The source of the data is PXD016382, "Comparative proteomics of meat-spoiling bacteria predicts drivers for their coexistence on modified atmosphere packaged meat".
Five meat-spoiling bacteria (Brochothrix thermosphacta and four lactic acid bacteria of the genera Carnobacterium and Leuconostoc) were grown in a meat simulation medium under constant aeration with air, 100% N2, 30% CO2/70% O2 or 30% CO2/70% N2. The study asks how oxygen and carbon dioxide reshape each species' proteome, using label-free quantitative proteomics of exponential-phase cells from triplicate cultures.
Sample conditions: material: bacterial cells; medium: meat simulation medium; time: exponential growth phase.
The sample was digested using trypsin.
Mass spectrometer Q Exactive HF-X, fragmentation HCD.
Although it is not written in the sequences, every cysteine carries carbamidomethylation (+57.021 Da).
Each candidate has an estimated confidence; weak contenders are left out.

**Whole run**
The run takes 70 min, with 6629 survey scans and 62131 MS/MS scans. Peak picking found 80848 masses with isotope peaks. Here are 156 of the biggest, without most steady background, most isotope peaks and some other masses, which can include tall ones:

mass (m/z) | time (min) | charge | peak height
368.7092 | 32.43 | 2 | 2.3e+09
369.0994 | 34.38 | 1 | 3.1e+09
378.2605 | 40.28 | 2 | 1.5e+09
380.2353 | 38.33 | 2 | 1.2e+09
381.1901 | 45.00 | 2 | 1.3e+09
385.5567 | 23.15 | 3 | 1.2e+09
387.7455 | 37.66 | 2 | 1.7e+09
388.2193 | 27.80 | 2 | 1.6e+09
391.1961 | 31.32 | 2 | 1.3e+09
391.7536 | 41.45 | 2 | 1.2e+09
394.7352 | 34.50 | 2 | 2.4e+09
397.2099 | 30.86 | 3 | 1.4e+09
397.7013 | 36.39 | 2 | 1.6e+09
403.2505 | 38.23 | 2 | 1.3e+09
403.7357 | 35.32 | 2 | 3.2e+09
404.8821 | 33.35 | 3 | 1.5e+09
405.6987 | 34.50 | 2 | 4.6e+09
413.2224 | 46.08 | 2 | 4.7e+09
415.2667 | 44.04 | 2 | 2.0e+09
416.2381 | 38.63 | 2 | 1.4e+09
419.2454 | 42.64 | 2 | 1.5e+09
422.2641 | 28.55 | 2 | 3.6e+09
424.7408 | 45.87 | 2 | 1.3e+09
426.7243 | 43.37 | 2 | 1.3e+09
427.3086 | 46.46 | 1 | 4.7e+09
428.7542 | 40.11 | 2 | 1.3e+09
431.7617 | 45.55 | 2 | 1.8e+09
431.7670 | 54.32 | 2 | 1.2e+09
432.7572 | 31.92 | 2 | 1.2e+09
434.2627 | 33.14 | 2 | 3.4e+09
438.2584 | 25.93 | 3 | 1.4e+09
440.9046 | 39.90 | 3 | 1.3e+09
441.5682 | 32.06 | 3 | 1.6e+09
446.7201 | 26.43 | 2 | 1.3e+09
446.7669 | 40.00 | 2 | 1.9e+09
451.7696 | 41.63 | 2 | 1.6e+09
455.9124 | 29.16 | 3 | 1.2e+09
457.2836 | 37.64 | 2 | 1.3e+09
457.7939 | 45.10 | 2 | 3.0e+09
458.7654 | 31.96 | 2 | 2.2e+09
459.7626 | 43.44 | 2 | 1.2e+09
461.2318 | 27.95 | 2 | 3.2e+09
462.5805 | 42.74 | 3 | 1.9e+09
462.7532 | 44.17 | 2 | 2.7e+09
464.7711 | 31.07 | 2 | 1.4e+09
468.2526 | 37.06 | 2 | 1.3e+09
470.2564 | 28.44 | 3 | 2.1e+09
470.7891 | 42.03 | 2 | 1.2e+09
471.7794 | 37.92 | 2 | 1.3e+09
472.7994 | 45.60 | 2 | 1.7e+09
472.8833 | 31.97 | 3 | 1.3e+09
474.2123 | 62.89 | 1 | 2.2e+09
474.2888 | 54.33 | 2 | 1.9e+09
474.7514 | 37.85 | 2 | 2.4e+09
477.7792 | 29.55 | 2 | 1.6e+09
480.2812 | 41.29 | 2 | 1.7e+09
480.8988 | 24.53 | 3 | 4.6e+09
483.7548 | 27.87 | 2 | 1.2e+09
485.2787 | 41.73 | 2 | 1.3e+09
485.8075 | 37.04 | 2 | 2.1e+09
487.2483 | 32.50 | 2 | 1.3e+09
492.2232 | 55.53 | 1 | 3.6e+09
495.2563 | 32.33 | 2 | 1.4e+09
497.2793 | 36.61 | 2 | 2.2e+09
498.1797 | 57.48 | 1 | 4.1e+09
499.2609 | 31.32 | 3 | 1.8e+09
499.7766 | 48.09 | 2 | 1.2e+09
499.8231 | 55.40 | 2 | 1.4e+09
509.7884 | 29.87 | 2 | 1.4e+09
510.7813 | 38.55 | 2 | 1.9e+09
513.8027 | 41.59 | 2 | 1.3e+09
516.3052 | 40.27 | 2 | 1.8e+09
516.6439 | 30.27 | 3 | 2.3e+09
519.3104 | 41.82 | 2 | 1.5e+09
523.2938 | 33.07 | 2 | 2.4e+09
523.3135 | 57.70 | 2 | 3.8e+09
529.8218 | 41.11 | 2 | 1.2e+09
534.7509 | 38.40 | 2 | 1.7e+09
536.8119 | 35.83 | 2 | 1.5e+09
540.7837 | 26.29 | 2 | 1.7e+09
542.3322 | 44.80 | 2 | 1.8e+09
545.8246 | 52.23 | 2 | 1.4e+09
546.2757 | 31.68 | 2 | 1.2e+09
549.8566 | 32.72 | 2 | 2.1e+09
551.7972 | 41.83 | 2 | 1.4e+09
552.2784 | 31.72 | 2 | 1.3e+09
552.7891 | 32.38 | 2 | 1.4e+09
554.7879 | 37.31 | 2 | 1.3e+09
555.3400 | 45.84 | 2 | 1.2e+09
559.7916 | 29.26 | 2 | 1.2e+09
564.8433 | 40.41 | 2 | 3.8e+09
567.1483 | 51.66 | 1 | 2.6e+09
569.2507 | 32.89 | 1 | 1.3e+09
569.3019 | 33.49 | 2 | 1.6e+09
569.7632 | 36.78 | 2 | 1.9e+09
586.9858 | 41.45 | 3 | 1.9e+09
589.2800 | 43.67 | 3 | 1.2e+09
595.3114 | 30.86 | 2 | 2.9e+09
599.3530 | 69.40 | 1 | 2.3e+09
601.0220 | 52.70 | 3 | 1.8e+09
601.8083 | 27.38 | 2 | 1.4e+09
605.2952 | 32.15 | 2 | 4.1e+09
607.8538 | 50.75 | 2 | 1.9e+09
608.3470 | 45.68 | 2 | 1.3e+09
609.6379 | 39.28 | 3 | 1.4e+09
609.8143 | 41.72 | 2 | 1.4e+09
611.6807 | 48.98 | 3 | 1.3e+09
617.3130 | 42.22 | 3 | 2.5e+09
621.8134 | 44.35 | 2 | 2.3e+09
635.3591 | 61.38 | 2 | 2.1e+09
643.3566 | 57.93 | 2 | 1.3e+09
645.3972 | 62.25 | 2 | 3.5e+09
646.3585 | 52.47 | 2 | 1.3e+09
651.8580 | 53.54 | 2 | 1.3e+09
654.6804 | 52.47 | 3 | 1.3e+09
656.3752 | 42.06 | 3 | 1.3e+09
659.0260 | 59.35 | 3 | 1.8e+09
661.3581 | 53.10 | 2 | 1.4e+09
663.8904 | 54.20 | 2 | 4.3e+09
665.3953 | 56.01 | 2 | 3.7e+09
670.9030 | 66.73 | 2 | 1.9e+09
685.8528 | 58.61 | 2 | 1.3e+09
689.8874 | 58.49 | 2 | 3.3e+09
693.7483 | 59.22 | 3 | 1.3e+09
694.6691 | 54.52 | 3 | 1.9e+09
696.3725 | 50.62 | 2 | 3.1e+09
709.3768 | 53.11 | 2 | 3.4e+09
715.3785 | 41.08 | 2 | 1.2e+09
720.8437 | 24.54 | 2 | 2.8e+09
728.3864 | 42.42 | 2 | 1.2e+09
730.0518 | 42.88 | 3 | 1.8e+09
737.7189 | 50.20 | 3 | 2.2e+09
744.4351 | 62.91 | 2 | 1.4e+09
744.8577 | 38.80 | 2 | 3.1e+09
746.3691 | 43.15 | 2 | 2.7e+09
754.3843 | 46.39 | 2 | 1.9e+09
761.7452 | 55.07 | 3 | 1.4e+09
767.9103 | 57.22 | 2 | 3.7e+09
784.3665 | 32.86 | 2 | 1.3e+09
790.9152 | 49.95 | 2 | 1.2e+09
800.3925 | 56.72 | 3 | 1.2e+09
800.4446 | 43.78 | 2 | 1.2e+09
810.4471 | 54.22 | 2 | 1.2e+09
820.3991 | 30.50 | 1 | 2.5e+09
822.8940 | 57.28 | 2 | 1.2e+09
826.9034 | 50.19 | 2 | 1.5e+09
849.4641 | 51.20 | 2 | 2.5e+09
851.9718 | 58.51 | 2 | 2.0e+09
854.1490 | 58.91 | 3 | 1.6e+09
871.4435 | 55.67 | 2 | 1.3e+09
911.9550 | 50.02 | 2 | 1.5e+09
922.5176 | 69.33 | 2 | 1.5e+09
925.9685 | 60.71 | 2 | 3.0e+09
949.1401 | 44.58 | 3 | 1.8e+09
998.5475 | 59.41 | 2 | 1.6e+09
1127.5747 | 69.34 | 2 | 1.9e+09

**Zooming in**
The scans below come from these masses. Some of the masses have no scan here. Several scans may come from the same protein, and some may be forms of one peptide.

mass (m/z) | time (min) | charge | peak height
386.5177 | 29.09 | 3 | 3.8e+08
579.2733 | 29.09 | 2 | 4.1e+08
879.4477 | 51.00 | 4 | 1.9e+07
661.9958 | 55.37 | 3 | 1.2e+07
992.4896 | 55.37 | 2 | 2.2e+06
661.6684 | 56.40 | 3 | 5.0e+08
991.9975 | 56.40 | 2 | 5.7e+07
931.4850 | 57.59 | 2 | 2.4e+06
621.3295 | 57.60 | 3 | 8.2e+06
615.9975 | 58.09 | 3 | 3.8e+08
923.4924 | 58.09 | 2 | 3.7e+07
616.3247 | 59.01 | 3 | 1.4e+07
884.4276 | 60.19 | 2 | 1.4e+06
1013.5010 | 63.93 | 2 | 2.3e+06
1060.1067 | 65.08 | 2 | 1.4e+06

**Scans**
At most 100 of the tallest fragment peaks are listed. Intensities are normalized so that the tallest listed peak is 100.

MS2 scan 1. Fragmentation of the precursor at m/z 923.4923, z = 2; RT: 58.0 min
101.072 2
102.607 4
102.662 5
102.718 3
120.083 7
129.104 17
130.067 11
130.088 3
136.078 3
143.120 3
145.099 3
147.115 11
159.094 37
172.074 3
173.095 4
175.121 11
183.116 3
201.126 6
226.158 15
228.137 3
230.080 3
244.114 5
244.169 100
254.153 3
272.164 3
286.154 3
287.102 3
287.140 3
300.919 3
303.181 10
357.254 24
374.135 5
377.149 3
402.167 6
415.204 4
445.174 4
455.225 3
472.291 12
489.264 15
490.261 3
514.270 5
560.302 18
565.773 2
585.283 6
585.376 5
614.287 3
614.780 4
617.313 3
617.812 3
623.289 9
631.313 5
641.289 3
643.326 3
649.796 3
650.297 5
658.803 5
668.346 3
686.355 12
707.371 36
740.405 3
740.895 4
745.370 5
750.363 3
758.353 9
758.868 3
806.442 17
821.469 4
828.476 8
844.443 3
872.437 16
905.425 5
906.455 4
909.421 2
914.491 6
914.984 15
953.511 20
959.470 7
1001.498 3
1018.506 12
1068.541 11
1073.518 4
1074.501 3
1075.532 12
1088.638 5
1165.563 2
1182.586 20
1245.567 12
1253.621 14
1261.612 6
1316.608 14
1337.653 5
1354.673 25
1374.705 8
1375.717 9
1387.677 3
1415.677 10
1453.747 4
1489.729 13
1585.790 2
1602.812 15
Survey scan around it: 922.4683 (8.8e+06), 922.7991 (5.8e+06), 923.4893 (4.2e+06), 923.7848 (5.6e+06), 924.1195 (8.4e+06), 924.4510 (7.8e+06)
Interpretation: KGTGQGNDFLGWIDLPK
Estimated confidence: confident, 99%
Marked peaks:
ion	m/z
y1	147.12
y2	244.17
y3	357.25
y7	828.48
y9	1088.64
b7	643.33
b8	758.35
b9	905.43
b10	1018.51
b11	1075.53
b12	1261.61
b12^2	631.31
b13	1374.71
b14	1489.73
b14^2	745.37
b15	1602.81
y1-H2O	129.10
y1-NH3	130.09
y2-H2O	226.16
b15-NH3	1585.79
precursor-H2O^2	914.49
precursor-NH3^2	914.98
int. GND	287.10
int. TGQ	287.14
int. NDF	377.15
int. WID	415.20
Q immonium	101.07
F immonium	120.08
W immonium	159.09
b13+i	1375.72
Looks chimeric with: LREDATWSNGDAVTANDFVFAWQR, charge 3, m/z 923.78; its peaks: y1 175.12, y2 303.18, y3 489.26, b4 514.27, y4 560.30, b6 686.36, y5 707.37, y6 806.44, b7 872.44, y7 953.51, b8 959.47, y8 1068.54, b9 1073.52, y9 1182.59, b11 1245.57, y10 1253.62, b12 1316.61, y11 1354.67, b13 1415.68, y12 1453.75

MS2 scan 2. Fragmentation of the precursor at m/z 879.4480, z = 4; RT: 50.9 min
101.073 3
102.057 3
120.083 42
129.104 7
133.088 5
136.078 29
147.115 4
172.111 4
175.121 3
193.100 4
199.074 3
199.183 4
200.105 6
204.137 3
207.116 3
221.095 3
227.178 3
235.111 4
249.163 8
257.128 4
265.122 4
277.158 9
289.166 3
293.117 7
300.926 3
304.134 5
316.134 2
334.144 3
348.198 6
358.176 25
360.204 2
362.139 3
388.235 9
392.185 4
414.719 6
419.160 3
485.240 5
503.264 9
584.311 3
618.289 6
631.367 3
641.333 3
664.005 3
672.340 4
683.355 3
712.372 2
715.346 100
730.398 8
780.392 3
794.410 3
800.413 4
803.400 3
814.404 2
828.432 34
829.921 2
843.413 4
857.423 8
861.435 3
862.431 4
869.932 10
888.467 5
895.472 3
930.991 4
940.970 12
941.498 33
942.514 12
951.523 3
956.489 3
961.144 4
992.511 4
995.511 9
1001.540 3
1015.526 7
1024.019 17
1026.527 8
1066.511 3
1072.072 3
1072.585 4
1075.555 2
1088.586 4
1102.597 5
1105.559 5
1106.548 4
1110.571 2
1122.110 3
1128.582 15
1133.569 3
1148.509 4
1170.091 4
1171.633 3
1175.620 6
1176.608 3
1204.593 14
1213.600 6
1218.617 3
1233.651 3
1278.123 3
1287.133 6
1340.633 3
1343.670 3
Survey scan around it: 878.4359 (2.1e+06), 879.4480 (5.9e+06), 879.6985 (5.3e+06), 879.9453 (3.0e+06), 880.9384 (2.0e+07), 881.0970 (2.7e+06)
Interpretation: IYATTDKAQGALKNEANAEGYESFIIPDDVGGR picked at isotope +1
Estimated confidence: confident, 99%
Marked peaks:
ion	m/z
y1	175.12
y3	289.17
y4	388.24
y5	503.26
y6	618.29
y7	715.35
y7^2	358.18
y8	828.43
y8^2	414.72
y10	1088.59
y11	1175.62
b2	277.16
b3	348.20
b9	992.51
b12	1233.65
b17^2	895.47
b18^2	930.99
b19^2	995.51
b19^3	664.01
b20^2	1024.02
b21^2	1105.56
b22^2	1170.09
b22^3	780.39
b23^2	1213.60
b24^2	1287.13
b25^2	1343.67
b15-NH3^2	794.41
b16-NH3^2	829.92
b23-H2O^2	1204.59
b24-H2O^2	1278.12
a2	249.16
int. AQ-CO	172.11
int. GY-CO	193.10
int. II-CO	199.18
int. AQ	200.11
int. YA-CO	207.12
int. GY	221.10
int. II	227.18
int. YA	235.11
int. AQG	257.13
int. YE-CO	265.12
int. YE	293.12
Q immonium	101.07
E immonium	102.06
F immonium	120.08
Y immonium	136.08

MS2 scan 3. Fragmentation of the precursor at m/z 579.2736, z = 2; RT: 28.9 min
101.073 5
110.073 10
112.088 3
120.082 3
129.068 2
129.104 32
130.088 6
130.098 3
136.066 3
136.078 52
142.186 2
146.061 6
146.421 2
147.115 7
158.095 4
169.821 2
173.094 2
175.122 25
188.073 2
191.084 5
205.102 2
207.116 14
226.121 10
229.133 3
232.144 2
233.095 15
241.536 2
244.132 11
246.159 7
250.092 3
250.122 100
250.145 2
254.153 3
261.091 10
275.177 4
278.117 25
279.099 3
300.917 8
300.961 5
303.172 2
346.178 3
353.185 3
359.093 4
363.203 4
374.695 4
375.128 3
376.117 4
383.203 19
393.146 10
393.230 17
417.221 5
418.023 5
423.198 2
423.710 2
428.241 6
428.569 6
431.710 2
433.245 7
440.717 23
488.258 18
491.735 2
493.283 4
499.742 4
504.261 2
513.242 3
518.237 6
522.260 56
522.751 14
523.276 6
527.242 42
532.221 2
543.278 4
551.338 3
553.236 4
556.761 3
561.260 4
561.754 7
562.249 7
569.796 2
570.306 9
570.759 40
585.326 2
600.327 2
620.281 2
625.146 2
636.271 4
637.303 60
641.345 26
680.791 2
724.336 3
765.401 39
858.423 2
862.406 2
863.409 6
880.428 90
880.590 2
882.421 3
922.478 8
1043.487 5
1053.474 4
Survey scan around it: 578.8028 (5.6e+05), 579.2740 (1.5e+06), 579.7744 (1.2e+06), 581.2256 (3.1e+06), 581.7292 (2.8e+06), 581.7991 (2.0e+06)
Interpretation: NYDKDEFAR
Estimated confidence: confident, 99%
Marked peaks:
ion	m/z
y1	175.12
y2	246.16
y3	393.23
y5	637.30
y6	765.40
y6^2	383.20
y7	880.43
y7^2	440.72
y8	1043.49
b2	278.12
b3	393.15
b5	636.27
y1-NH3	158.10
y2-NH3	229.13
y4-H2O	504.26
y5-NH3	620.28
y7-NH3	863.41
y7-H2O^2	431.71
y8-H2O^2	513.24
b2-NH3	261.09
b3-NH3	376.12
a2	250.12
precursor-NH3^2	570.76
int. DK	244.13
int. YD	279.10
R-NH3 immonium	112.09
F immonium	120.08
Y immonium	136.08

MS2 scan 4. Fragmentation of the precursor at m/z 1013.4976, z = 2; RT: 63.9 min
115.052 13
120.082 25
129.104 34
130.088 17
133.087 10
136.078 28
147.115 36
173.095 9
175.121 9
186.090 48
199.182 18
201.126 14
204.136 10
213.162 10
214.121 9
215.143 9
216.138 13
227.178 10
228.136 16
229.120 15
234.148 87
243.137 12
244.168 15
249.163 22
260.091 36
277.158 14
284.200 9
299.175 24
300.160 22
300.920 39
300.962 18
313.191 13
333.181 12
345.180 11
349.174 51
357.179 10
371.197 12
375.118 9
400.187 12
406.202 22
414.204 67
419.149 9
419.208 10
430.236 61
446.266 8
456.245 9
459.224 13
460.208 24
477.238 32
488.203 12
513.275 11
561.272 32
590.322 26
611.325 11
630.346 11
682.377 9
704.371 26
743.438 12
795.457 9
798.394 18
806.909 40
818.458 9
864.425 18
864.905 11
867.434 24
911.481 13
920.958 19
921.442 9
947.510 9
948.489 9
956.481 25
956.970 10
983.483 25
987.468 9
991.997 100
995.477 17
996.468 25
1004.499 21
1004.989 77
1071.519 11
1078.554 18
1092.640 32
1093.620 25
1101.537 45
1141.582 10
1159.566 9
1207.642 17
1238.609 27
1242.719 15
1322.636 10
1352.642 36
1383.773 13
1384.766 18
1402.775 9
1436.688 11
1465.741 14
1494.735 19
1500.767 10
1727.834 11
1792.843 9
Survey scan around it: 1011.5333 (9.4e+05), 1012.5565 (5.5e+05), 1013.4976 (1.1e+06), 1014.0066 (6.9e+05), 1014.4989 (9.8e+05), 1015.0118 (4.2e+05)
Interpretation: [Carbamyl]-AALDFLNHSFYNLQDSK
Estimated confidence: probable, 90%
Marked peaks:
ion	m/z
y1	147.12
y2	234.15
y3	349.17
y4	477.24
y5	590.32
y6	704.37
y7	867.43
y9	1101.54
y10	1238.61
y11	1352.64
y12	1465.74
y13^2	806.91
y14	1727.83
y14^2	864.43
y15^2	920.96
y16^2	956.48
b1	115.05
b2	186.09
b3	299.18
b4	414.20
b5	561.27
b10	1159.57
b11	1322.64
b12	1436.69
b15	1792.84
y1-H2O	129.10
y1-NH3	130.09
y2-H2O	216.14
y4-H2O	459.22
y4-NH3	460.21
y13-NH3^2	798.39
b9-NH3	995.48
precursor-H2O^2	1004.50
precursor-NH3^2	1004.99
int. LD-CO	201.13
int. LN	228.14
int. LD	229.12
int. ALD	300.16
int. LQD	357.18
F immonium	120.08
Y immonium	136.08

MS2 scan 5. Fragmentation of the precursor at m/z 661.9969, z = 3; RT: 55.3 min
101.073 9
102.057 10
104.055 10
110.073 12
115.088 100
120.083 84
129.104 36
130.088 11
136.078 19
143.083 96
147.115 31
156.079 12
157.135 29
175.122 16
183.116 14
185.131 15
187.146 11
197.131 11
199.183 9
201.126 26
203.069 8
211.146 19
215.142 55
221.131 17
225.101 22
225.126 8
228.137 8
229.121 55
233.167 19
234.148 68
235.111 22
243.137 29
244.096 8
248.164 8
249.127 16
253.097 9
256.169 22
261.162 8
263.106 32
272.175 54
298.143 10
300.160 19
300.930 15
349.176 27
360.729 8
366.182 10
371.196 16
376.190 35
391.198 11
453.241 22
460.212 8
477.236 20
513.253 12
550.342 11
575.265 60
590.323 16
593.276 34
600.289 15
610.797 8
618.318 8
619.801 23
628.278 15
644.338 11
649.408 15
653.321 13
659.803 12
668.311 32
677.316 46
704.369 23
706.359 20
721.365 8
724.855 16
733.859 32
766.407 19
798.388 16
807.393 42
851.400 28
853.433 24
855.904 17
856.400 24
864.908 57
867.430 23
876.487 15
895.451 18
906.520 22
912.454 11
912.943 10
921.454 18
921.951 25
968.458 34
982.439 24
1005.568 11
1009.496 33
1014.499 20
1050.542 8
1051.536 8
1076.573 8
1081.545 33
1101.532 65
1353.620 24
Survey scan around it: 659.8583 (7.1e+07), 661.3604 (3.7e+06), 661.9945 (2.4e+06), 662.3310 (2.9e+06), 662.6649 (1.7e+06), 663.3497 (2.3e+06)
Compared with scan 4, the neutral mass is about 42.01 Da lighter. The peaks in common include that scan's y1, y2, y3, y4, y5, y6, y7 and y9.
Interpretation: AALDFLN[Deamidated]HSFYNLQDSK
Estimated confidence: confident, 99%
Marked peaks:
ion	m/z
y1	147.12
y2	234.15
y3	349.18
y4	477.24
y5	590.32
y6	704.37
y7	867.43
y8	1014.50
y9	1101.53
y10^2	619.80
y11	1353.62
y11^2	677.32
y12^2	733.86
y13^2	807.39
y14^2	864.91
y15^2	921.45
b2	143.08
b3	256.17
b4	371.20
y1-H2O	129.10
y1-NH3	130.09
y4-NH3	460.21
y10-H2O^2	610.80
y11-H2O^2	668.31
y12-H2O^2	724.86
y13-H2O^2	798.39
y14-H2O^2	855.90
y14-NH3^2	856.40
y15-NH3^2	912.94
a2	115.09
int. AL-CO	157.14
int. AL	185.13
int. LD-CO	201.13
int. DS	203.07
int. HS	225.10
int. NL	228.14
int. LD	229.12
int. FL-CO	233.17
int. SF	235.11
int. QD	244.10
int. N[Deamidated]H	253.10
int. FL	261.16
int. DF	263.11
int. ALD	300.16
int. LN[Deamidated]H	366.18
int. LDF	376.19
int. FLN[Deamidated]H	513.25
Q immonium	101.07
H immonium	110.07
F immonium	120.08
Y immonium	136.08
y15^2+i	921.95

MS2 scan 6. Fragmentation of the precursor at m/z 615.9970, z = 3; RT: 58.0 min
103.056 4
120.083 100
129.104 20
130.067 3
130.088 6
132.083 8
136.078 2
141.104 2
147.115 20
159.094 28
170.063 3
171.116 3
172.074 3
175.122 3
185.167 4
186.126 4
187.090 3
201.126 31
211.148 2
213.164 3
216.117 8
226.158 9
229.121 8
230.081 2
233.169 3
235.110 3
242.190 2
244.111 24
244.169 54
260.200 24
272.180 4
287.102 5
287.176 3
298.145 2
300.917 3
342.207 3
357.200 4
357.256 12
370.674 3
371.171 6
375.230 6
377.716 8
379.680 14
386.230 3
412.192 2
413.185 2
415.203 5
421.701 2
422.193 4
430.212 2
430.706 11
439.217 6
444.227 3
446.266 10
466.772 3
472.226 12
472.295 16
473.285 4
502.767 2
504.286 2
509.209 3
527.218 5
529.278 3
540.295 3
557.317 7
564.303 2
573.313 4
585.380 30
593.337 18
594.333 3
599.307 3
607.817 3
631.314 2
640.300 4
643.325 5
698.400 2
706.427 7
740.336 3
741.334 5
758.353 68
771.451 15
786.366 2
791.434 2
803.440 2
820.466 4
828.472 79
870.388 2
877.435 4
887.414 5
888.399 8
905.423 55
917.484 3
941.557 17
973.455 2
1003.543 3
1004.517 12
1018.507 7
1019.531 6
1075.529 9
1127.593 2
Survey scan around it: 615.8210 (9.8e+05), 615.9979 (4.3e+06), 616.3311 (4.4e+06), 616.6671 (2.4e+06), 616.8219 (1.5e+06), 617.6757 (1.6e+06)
Same neutral mass as scan 1, in a different charge state and at about the same time. The peaks in common include that scan's b9, b10, b11, b12^2, y1, y2, y3 and y7.
Interpretation: KGTGQGNDFLGWIDLPK
Estimated confidence: confident, 99%
Marked peaks:
ion	m/z
y1	147.12
y2	244.17
y3	357.26
y6	771.45
y6^2	386.23
y7	828.47
y8	941.56
b2	186.13
b3	287.18
b6	529.28
b7	643.33
b8	758.35
b8^2	379.68
b9	905.42
b10	1018.51
b11	1075.53
b12^2	631.31
y1-H2O	129.10
y1-NH3	130.09
y2-H2O	226.16
y6-NH3^2	377.72
b8-H2O	740.34
b8-H2O^2	370.67
b8-NH3^2	371.17
b9-H2O	887.41
b9-NH3	888.40
int. LG	171.12
int. GN	172.07
int. ID-CO	201.13
int. LP	211.15
int. GW-CO	216.12
int. ID	229.12
int. ND	230.08
int. GW	244.11
int. GND	287.10
int. IDL	342.21
int. LGW	357.20
int. WID	415.20
int. GWID	472.23
F immonium	120.08
W immonium	159.09

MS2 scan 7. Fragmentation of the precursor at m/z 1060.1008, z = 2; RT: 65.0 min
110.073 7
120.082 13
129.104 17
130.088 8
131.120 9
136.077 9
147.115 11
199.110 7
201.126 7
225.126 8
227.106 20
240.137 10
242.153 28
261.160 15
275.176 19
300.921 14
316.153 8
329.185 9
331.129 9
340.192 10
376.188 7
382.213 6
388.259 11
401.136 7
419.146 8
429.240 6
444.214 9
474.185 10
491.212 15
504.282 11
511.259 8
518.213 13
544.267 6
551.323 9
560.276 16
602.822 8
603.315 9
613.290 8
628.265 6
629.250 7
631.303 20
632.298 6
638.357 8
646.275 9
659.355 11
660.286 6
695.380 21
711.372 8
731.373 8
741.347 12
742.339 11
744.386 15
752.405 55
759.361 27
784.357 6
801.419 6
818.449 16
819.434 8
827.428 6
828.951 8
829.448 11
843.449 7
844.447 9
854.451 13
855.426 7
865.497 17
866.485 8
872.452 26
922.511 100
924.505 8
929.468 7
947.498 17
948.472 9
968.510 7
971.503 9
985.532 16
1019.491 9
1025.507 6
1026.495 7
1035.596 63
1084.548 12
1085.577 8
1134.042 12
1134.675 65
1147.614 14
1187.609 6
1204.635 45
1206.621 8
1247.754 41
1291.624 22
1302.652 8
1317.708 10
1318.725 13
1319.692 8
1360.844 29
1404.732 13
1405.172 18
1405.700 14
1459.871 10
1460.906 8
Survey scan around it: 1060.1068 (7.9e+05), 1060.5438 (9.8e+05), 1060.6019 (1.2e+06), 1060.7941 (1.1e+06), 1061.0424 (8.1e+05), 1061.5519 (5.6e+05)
Interpretation: IQSDSEVLIVIGIGGSYLGAK
Estimated confidence: confident, 99%
Marked peaks:
ion	m/z
y1	147.12
y3	275.18
y4	388.26
y5	551.32
y6	638.36
y7	695.38
y8	752.41
y9	865.50
y10	922.51
y11	1035.60
y12	1134.68
y13	1247.75
y14	1360.84
b2	242.15
b3	329.19
b4	444.21
b6	660.29
b7	759.36
b8	872.45
b9	985.53
y1-H2O	129.10
y1-NH3	130.09
y2-NH3	201.13
b2-NH3	225.13
b7-H2O	741.35
b7-NH3	742.34
b8-NH3	855.43
b9-NH3	968.51
a6	632.30
a8	844.45
int. SEV	316.15
int. QSD	331.13
int. SDSE	419.15
int. SEVL	429.24
Y immonium	136.08

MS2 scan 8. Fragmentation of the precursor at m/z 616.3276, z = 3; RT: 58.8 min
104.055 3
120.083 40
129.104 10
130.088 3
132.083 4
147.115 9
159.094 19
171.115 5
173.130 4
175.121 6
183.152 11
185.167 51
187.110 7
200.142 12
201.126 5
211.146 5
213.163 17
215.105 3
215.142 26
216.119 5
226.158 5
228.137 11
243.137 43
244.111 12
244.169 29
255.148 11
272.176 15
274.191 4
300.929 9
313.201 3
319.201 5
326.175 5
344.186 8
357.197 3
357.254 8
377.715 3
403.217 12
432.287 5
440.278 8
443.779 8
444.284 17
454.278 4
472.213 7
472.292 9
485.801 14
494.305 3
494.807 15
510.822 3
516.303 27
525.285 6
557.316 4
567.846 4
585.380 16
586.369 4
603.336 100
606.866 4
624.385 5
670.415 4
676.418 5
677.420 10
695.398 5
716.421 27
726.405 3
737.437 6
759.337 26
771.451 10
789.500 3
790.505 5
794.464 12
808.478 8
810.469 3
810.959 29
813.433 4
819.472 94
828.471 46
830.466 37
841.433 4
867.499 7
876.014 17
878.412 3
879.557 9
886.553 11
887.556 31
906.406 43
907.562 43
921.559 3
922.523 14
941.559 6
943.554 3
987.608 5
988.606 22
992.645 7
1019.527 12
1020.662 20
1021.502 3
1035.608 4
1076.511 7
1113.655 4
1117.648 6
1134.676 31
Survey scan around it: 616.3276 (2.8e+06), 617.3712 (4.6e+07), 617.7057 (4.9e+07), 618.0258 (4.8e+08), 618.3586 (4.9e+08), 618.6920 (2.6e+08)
Relative to scan 1, the neutral mass is about 0.99 Da heavier. Recurring here: scan 1's y1, y2, y3 and y7. Shifted by that mass: that scan's b8 to 759.34, b9 to 906.41, b11 to 1076.51.
Interpretation: KGTGQGN[Deamidated]DFLGWIDLPK
Estimated confidence: likely, 80%
Next best: KGTGQ[Deamidated]GNDFLGWIDLPK - unlikely, 15%
Marked peaks (first sequence):
ion	m/z
y1	147.12
y2	244.17
y3	357.25
y6	771.45
y7	828.47
y8	941.56
b8	759.34
b9	906.41
b11	1076.51
y1-H2O	129.10
y1-NH3	130.09
y2-H2O	226.16
y6-NH3^2	377.72
a9	878.41
F immonium	120.08
W immonium	159.09

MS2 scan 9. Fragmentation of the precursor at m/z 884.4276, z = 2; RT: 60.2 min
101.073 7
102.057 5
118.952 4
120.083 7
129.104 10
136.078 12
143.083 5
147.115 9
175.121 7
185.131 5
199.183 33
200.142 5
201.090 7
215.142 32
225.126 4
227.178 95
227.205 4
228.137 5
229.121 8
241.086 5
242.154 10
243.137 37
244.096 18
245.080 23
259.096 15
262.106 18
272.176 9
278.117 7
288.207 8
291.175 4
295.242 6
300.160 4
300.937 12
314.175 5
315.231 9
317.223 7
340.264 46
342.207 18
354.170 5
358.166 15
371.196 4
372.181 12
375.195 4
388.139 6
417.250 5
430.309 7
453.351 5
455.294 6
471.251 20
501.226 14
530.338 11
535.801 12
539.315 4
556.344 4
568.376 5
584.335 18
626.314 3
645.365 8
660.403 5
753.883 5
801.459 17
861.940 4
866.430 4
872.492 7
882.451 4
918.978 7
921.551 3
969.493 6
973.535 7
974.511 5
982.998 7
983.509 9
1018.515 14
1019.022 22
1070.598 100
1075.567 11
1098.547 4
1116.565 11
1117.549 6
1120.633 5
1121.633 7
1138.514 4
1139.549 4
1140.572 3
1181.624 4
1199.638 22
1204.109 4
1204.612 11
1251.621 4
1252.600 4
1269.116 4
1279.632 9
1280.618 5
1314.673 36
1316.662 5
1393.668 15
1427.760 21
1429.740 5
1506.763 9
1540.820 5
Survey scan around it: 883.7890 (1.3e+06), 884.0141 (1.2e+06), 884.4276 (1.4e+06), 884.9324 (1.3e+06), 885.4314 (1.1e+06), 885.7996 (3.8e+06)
Interpretation: AALDFLNHSFYNLQD
Estimated confidence: probable, 85%
Next best: anything else - unlikely, 15%
Marked peaks:
ion	m/z
y2	262.11
y3	375.20
b2	143.08
b4	371.20
b8	882.45
b9	969.49
b10	1116.57
b11	1279.63
b12	1393.67
b13	1506.76
b13^2	753.88
y2-H2O	244.10
y2-NH3	245.08
y3-NH3	358.17
b10-H2O	1098.55
Q immonium	101.07
F immonium	120.08
Y immonium	136.08

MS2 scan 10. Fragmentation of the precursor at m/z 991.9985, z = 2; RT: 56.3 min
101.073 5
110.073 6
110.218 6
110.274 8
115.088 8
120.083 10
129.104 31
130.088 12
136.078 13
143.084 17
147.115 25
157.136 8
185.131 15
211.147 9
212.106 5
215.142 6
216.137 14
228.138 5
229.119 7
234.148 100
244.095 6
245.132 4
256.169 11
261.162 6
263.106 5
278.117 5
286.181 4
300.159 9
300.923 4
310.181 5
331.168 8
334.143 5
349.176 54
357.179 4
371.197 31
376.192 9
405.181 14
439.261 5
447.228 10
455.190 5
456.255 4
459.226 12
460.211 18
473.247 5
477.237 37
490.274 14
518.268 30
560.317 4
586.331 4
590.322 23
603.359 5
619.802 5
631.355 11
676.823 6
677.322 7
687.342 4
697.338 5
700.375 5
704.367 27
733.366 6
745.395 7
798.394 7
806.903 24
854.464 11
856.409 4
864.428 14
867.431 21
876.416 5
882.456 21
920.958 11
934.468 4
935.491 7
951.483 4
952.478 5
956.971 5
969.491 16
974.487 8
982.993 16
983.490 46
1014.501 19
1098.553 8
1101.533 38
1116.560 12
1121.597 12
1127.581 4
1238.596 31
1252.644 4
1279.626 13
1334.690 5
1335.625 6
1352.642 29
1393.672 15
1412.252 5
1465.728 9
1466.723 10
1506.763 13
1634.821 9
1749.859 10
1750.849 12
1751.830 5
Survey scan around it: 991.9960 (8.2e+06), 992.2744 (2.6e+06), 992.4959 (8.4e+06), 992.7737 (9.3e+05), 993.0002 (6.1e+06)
Relative to scan 5, this peptide measures about 0.99 Da lighter. Recurring here: scan 5's y3, y4, y5, y6, y7, y8, y9 and y10^2. Moved by the same mass, divided by the ion's charge: scan 5's y11 to 1352.64, y11^2 to 676.82, y12^2 to 733.37, y13^2 to 806.90, y15^2 to 920.96.
Interpretation: AALDFLNHSFYNLQDSK
Estimated confidence: confident, 99%
Marked peaks:
ion	m/z
y1	147.12
y2	234.15
y3	349.18
y4	477.24
y5	590.32
y6	704.37
y7	867.43
y8	1014.50
y9	1101.53
y10	1238.60
y10^2	619.80
y11	1352.64
y11^2	676.82
y12	1465.73
y12^2	733.37
y13^2	806.90
y15^2	920.96
b2	143.08
b3	256.17
b4	371.20
b5	518.27
b6	631.36
b7	745.40
b8	882.46
b9	969.49
b10	1116.56
b11	1279.63
b12	1393.67
b12^2	697.34
b13	1506.76
b14	1634.82
b15	1749.86
y1-H2O	129.10
y1-NH3	130.09
y2-H2O	216.14
y3-H2O	331.17
y4-H2O	459.23
y4-NH3	460.21
y6-NH3	687.34
y11-NH3	1335.63
y13-NH3^2	798.39
b9-H2O	951.48
b10-H2O	1098.55
a2	115.09
a5	490.27
a6	603.36
a8	854.46
precursor-H2O^2	982.99
precursor-NH3^2	983.49
int. AL-CO	157.14
int. AL	185.13
int. LN	228.14
int. QD	244.10
int. FL	261.16
int. DF	263.11
int. YN	278.12
int. ALD	300.16
int. LQD	357.18
int. LDF	376.19
int. ALDF	447.23
Q immonium	101.07
H immonium	110.07
F immonium	120.08
Y immonium	136.08
y11^2+i	677.32
b9-H2O+i	952.48
y12+i	1466.72
b15+i	1750.85

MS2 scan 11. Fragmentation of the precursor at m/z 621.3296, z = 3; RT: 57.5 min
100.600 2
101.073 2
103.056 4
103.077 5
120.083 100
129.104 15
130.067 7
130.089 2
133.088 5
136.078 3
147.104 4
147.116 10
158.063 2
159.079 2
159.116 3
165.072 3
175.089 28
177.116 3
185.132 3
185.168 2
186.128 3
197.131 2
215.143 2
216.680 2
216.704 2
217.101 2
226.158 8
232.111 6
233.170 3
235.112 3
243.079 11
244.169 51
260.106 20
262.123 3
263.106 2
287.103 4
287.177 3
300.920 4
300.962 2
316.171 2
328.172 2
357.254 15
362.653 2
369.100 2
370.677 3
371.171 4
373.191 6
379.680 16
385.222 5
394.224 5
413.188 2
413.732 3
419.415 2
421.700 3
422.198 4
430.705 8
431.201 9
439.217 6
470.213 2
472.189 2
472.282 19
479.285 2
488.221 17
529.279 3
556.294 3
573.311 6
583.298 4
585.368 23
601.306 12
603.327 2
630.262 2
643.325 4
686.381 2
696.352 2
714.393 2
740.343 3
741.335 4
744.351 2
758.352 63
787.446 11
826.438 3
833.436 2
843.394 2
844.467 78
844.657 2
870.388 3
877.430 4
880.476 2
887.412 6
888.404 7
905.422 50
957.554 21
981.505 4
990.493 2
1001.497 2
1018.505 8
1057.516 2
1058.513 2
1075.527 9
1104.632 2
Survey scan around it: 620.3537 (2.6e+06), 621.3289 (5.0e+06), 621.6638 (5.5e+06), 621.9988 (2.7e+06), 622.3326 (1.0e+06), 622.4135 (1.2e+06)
Against scan 1, the neutral mass is about 16.00 Da heavier. The peaks in common include scan 1's b7, b8, b9, b10, b11, y1, y2 and y3. Shifted by that mass: scan 1's y7 to 844.47, y9 to 1104.63.
Interpretation: KGTGQGNDFLGW[Oxidation]IDLPK
Estimated confidence: probable, 90%
Marked peaks:
ion	m/z
y1	147.12
y2	244.17
y3	357.25
y4	472.28
y5	585.37
y6	787.45
y6^2	394.22
y7	844.47
y8	957.55
y8^2	479.29
y9	1104.63
b2	186.13
b3	287.18
b6	529.28
b7	643.33
b8	758.35
b8^2	379.68
b9	905.42
b10	1018.51
b11	1075.53
y1-H2O	129.10
y1-NH3	130.09
y2-H2O	226.16
y6-H2O^2	385.22
y7-H2O^2	413.73
b8-H2O	740.34
b8-H2O^2	370.68
b8-NH3^2	371.17
b9-H2O	887.41
b9-NH3	888.40
b11-H2O	1057.52
b11-NH3	1058.51
b14-H2O^2	744.35
a9	877.43
int. GT	159.08
int. GW[Oxidation]-CO	232.11
int. DF-CO	235.11
int. GW[Oxidation]	260.11
int. DF	263.11
int. GND	287.10
int. W[Oxidation]I	316.17
int. LGW[Oxidation]	373.19
int. W[Oxidation]ID	431.20
int. GW[Oxidation]ID	488.22
Q immonium	101.07
F immonium	120.08

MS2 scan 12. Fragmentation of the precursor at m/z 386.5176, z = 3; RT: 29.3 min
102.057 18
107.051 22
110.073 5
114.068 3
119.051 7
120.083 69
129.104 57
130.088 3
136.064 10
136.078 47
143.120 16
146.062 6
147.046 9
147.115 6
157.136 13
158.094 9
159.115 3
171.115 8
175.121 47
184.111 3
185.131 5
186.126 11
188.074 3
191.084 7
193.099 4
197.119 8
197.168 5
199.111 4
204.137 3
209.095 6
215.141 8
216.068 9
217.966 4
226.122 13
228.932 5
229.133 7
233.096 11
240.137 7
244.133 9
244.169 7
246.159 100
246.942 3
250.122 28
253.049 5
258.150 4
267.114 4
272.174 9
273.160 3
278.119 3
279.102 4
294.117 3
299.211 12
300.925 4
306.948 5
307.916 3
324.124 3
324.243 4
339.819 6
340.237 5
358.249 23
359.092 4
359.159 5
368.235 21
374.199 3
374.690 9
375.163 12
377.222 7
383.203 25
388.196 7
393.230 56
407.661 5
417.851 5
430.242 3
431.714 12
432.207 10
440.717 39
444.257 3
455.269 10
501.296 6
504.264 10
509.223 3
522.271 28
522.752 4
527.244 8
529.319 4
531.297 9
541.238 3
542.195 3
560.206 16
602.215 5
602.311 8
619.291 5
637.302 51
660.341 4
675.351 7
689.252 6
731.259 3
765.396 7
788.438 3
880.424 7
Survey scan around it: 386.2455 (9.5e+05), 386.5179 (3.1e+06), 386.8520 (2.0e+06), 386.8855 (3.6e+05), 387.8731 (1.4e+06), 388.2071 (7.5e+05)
The same neutral mass as scan 3, in a different charge state and at about the same time. The peaks in common include scan 3's y1, y2, y3, y5, y6, y6^2, y7 and y7^2.
Interpretation: NYDKDEFAR
Estimated confidence: confident, 99%
Marked peaks:
ion	m/z
y1	175.12
y2	246.16
y3	393.23
y3^2	197.12
y4	522.27
y5	637.30
y6	765.40
y6^2	383.20
y7	880.42
y7^2	440.72
b2	278.12
y1-NH3	158.09
y2-NH3	229.13
y4-H2O	504.26
y5-H2O	619.29
y6-H2O^2	374.20
y6-NH3^2	374.69
y7-H2O^2	431.71
y7-NH3^2	432.21
a2	250.12
int. DK	244.13
int. YD	279.10
int. DKD	359.16
E immonium	102.06
F immonium	120.08
Y immonium	136.08

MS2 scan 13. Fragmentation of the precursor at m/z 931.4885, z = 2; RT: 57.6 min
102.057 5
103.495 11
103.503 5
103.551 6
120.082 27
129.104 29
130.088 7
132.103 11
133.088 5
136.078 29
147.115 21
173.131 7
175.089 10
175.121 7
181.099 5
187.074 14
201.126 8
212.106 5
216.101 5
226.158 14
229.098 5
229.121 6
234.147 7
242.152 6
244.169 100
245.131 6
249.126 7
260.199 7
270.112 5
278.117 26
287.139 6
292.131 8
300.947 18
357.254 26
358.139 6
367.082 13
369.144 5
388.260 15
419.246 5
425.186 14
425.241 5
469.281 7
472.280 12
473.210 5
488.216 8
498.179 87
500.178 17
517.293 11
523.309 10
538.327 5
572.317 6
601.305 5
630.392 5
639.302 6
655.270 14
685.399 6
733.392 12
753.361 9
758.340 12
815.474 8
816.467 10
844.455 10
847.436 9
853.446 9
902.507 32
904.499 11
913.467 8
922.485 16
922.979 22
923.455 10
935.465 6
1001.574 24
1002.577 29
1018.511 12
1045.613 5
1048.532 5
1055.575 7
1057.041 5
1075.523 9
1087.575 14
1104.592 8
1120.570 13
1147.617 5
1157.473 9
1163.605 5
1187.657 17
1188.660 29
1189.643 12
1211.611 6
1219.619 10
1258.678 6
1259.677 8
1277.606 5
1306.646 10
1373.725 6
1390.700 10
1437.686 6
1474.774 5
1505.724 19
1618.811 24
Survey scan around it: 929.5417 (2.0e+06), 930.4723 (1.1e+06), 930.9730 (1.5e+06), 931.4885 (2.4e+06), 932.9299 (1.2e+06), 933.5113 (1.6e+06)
The same neutral mass as scan 11, at another charge and at about the same time. Shared peaks include scan 11's b8, b10, b11, y1, y2, y3, y4 and y7.
Interpretation: KGTGQGNDFLGW[Oxidation]IDLPK
Estimated confidence: probable, 90%
Marked peaks:
ion	m/z
y1	147.12
y2	244.17
y3	357.25
y4	472.28
y7	844.46
y9	1104.59
y10	1219.62
b8	758.34
b10	1018.51
b11	1075.52
b12	1277.61
b12^2	639.30
b13	1390.70
b14	1505.72
b14^2	753.36
b15	1618.81
y1-H2O	129.10
y1-NH3	130.09
y2-H2O	226.16
y9-NH3	1087.58
y10-H2O^2	601.31
precursor-H2O^2	922.49
precursor-NH3^2	922.98
int. GTG	216.10
int. TGQ	287.14
int. GW[Oxidation]ID	488.22
F immonium	120.08

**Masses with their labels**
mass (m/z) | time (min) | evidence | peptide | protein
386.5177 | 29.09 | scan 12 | NYDKDEFAR | pgi
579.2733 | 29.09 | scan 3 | NYDKDEFAR | pgi
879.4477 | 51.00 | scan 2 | IYATTDKAQGALKNEANAEGYESFIIPDDVGGR picked at isotope +1 | pgi
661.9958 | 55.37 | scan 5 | AALDFLN[Deamidated]HSFYNLQDSK | pgi
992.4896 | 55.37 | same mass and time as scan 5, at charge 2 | AALDFLN[Deamidated]HSFYNLQDSK | pgi
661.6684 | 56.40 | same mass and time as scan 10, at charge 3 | AALDFLNHSFYNLQDSK | pgi
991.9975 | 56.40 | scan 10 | AALDFLNHSFYNLQDSK | pgi
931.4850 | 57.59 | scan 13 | KGTGQGNDFLGW[Oxidation]IDLPK | pgi
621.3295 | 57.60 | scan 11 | KGTGQGNDFLGW[Oxidation]IDLPK | pgi
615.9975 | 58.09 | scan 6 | KGTGQGNDFLGWIDLPK | pgi
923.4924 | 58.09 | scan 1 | KGTGQGNDFLGWIDLPK | pgi
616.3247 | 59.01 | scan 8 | KGTGQGN[Deamidated]DFLGWIDLPK (site uncertain) | pgi
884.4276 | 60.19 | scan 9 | AALDFLNHSFYNLQD | pgi
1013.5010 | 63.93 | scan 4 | [Carbamyl]-AALDFLNHSFYNLQDSK | pgi
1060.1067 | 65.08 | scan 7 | IQSDSEVLIVIGIGGSYLGAK | pgi

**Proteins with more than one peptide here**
- Scans 1, 2, 3, 4, 5, 6, 7, 8, 9, 10, 11, 12 and 13: 6 peptides of Glucose-6-phosphate isomerase (pgi, A0AAW9K0W1). These scans cover residues 36-61, 69-106 and 175-207 of its 448 residues.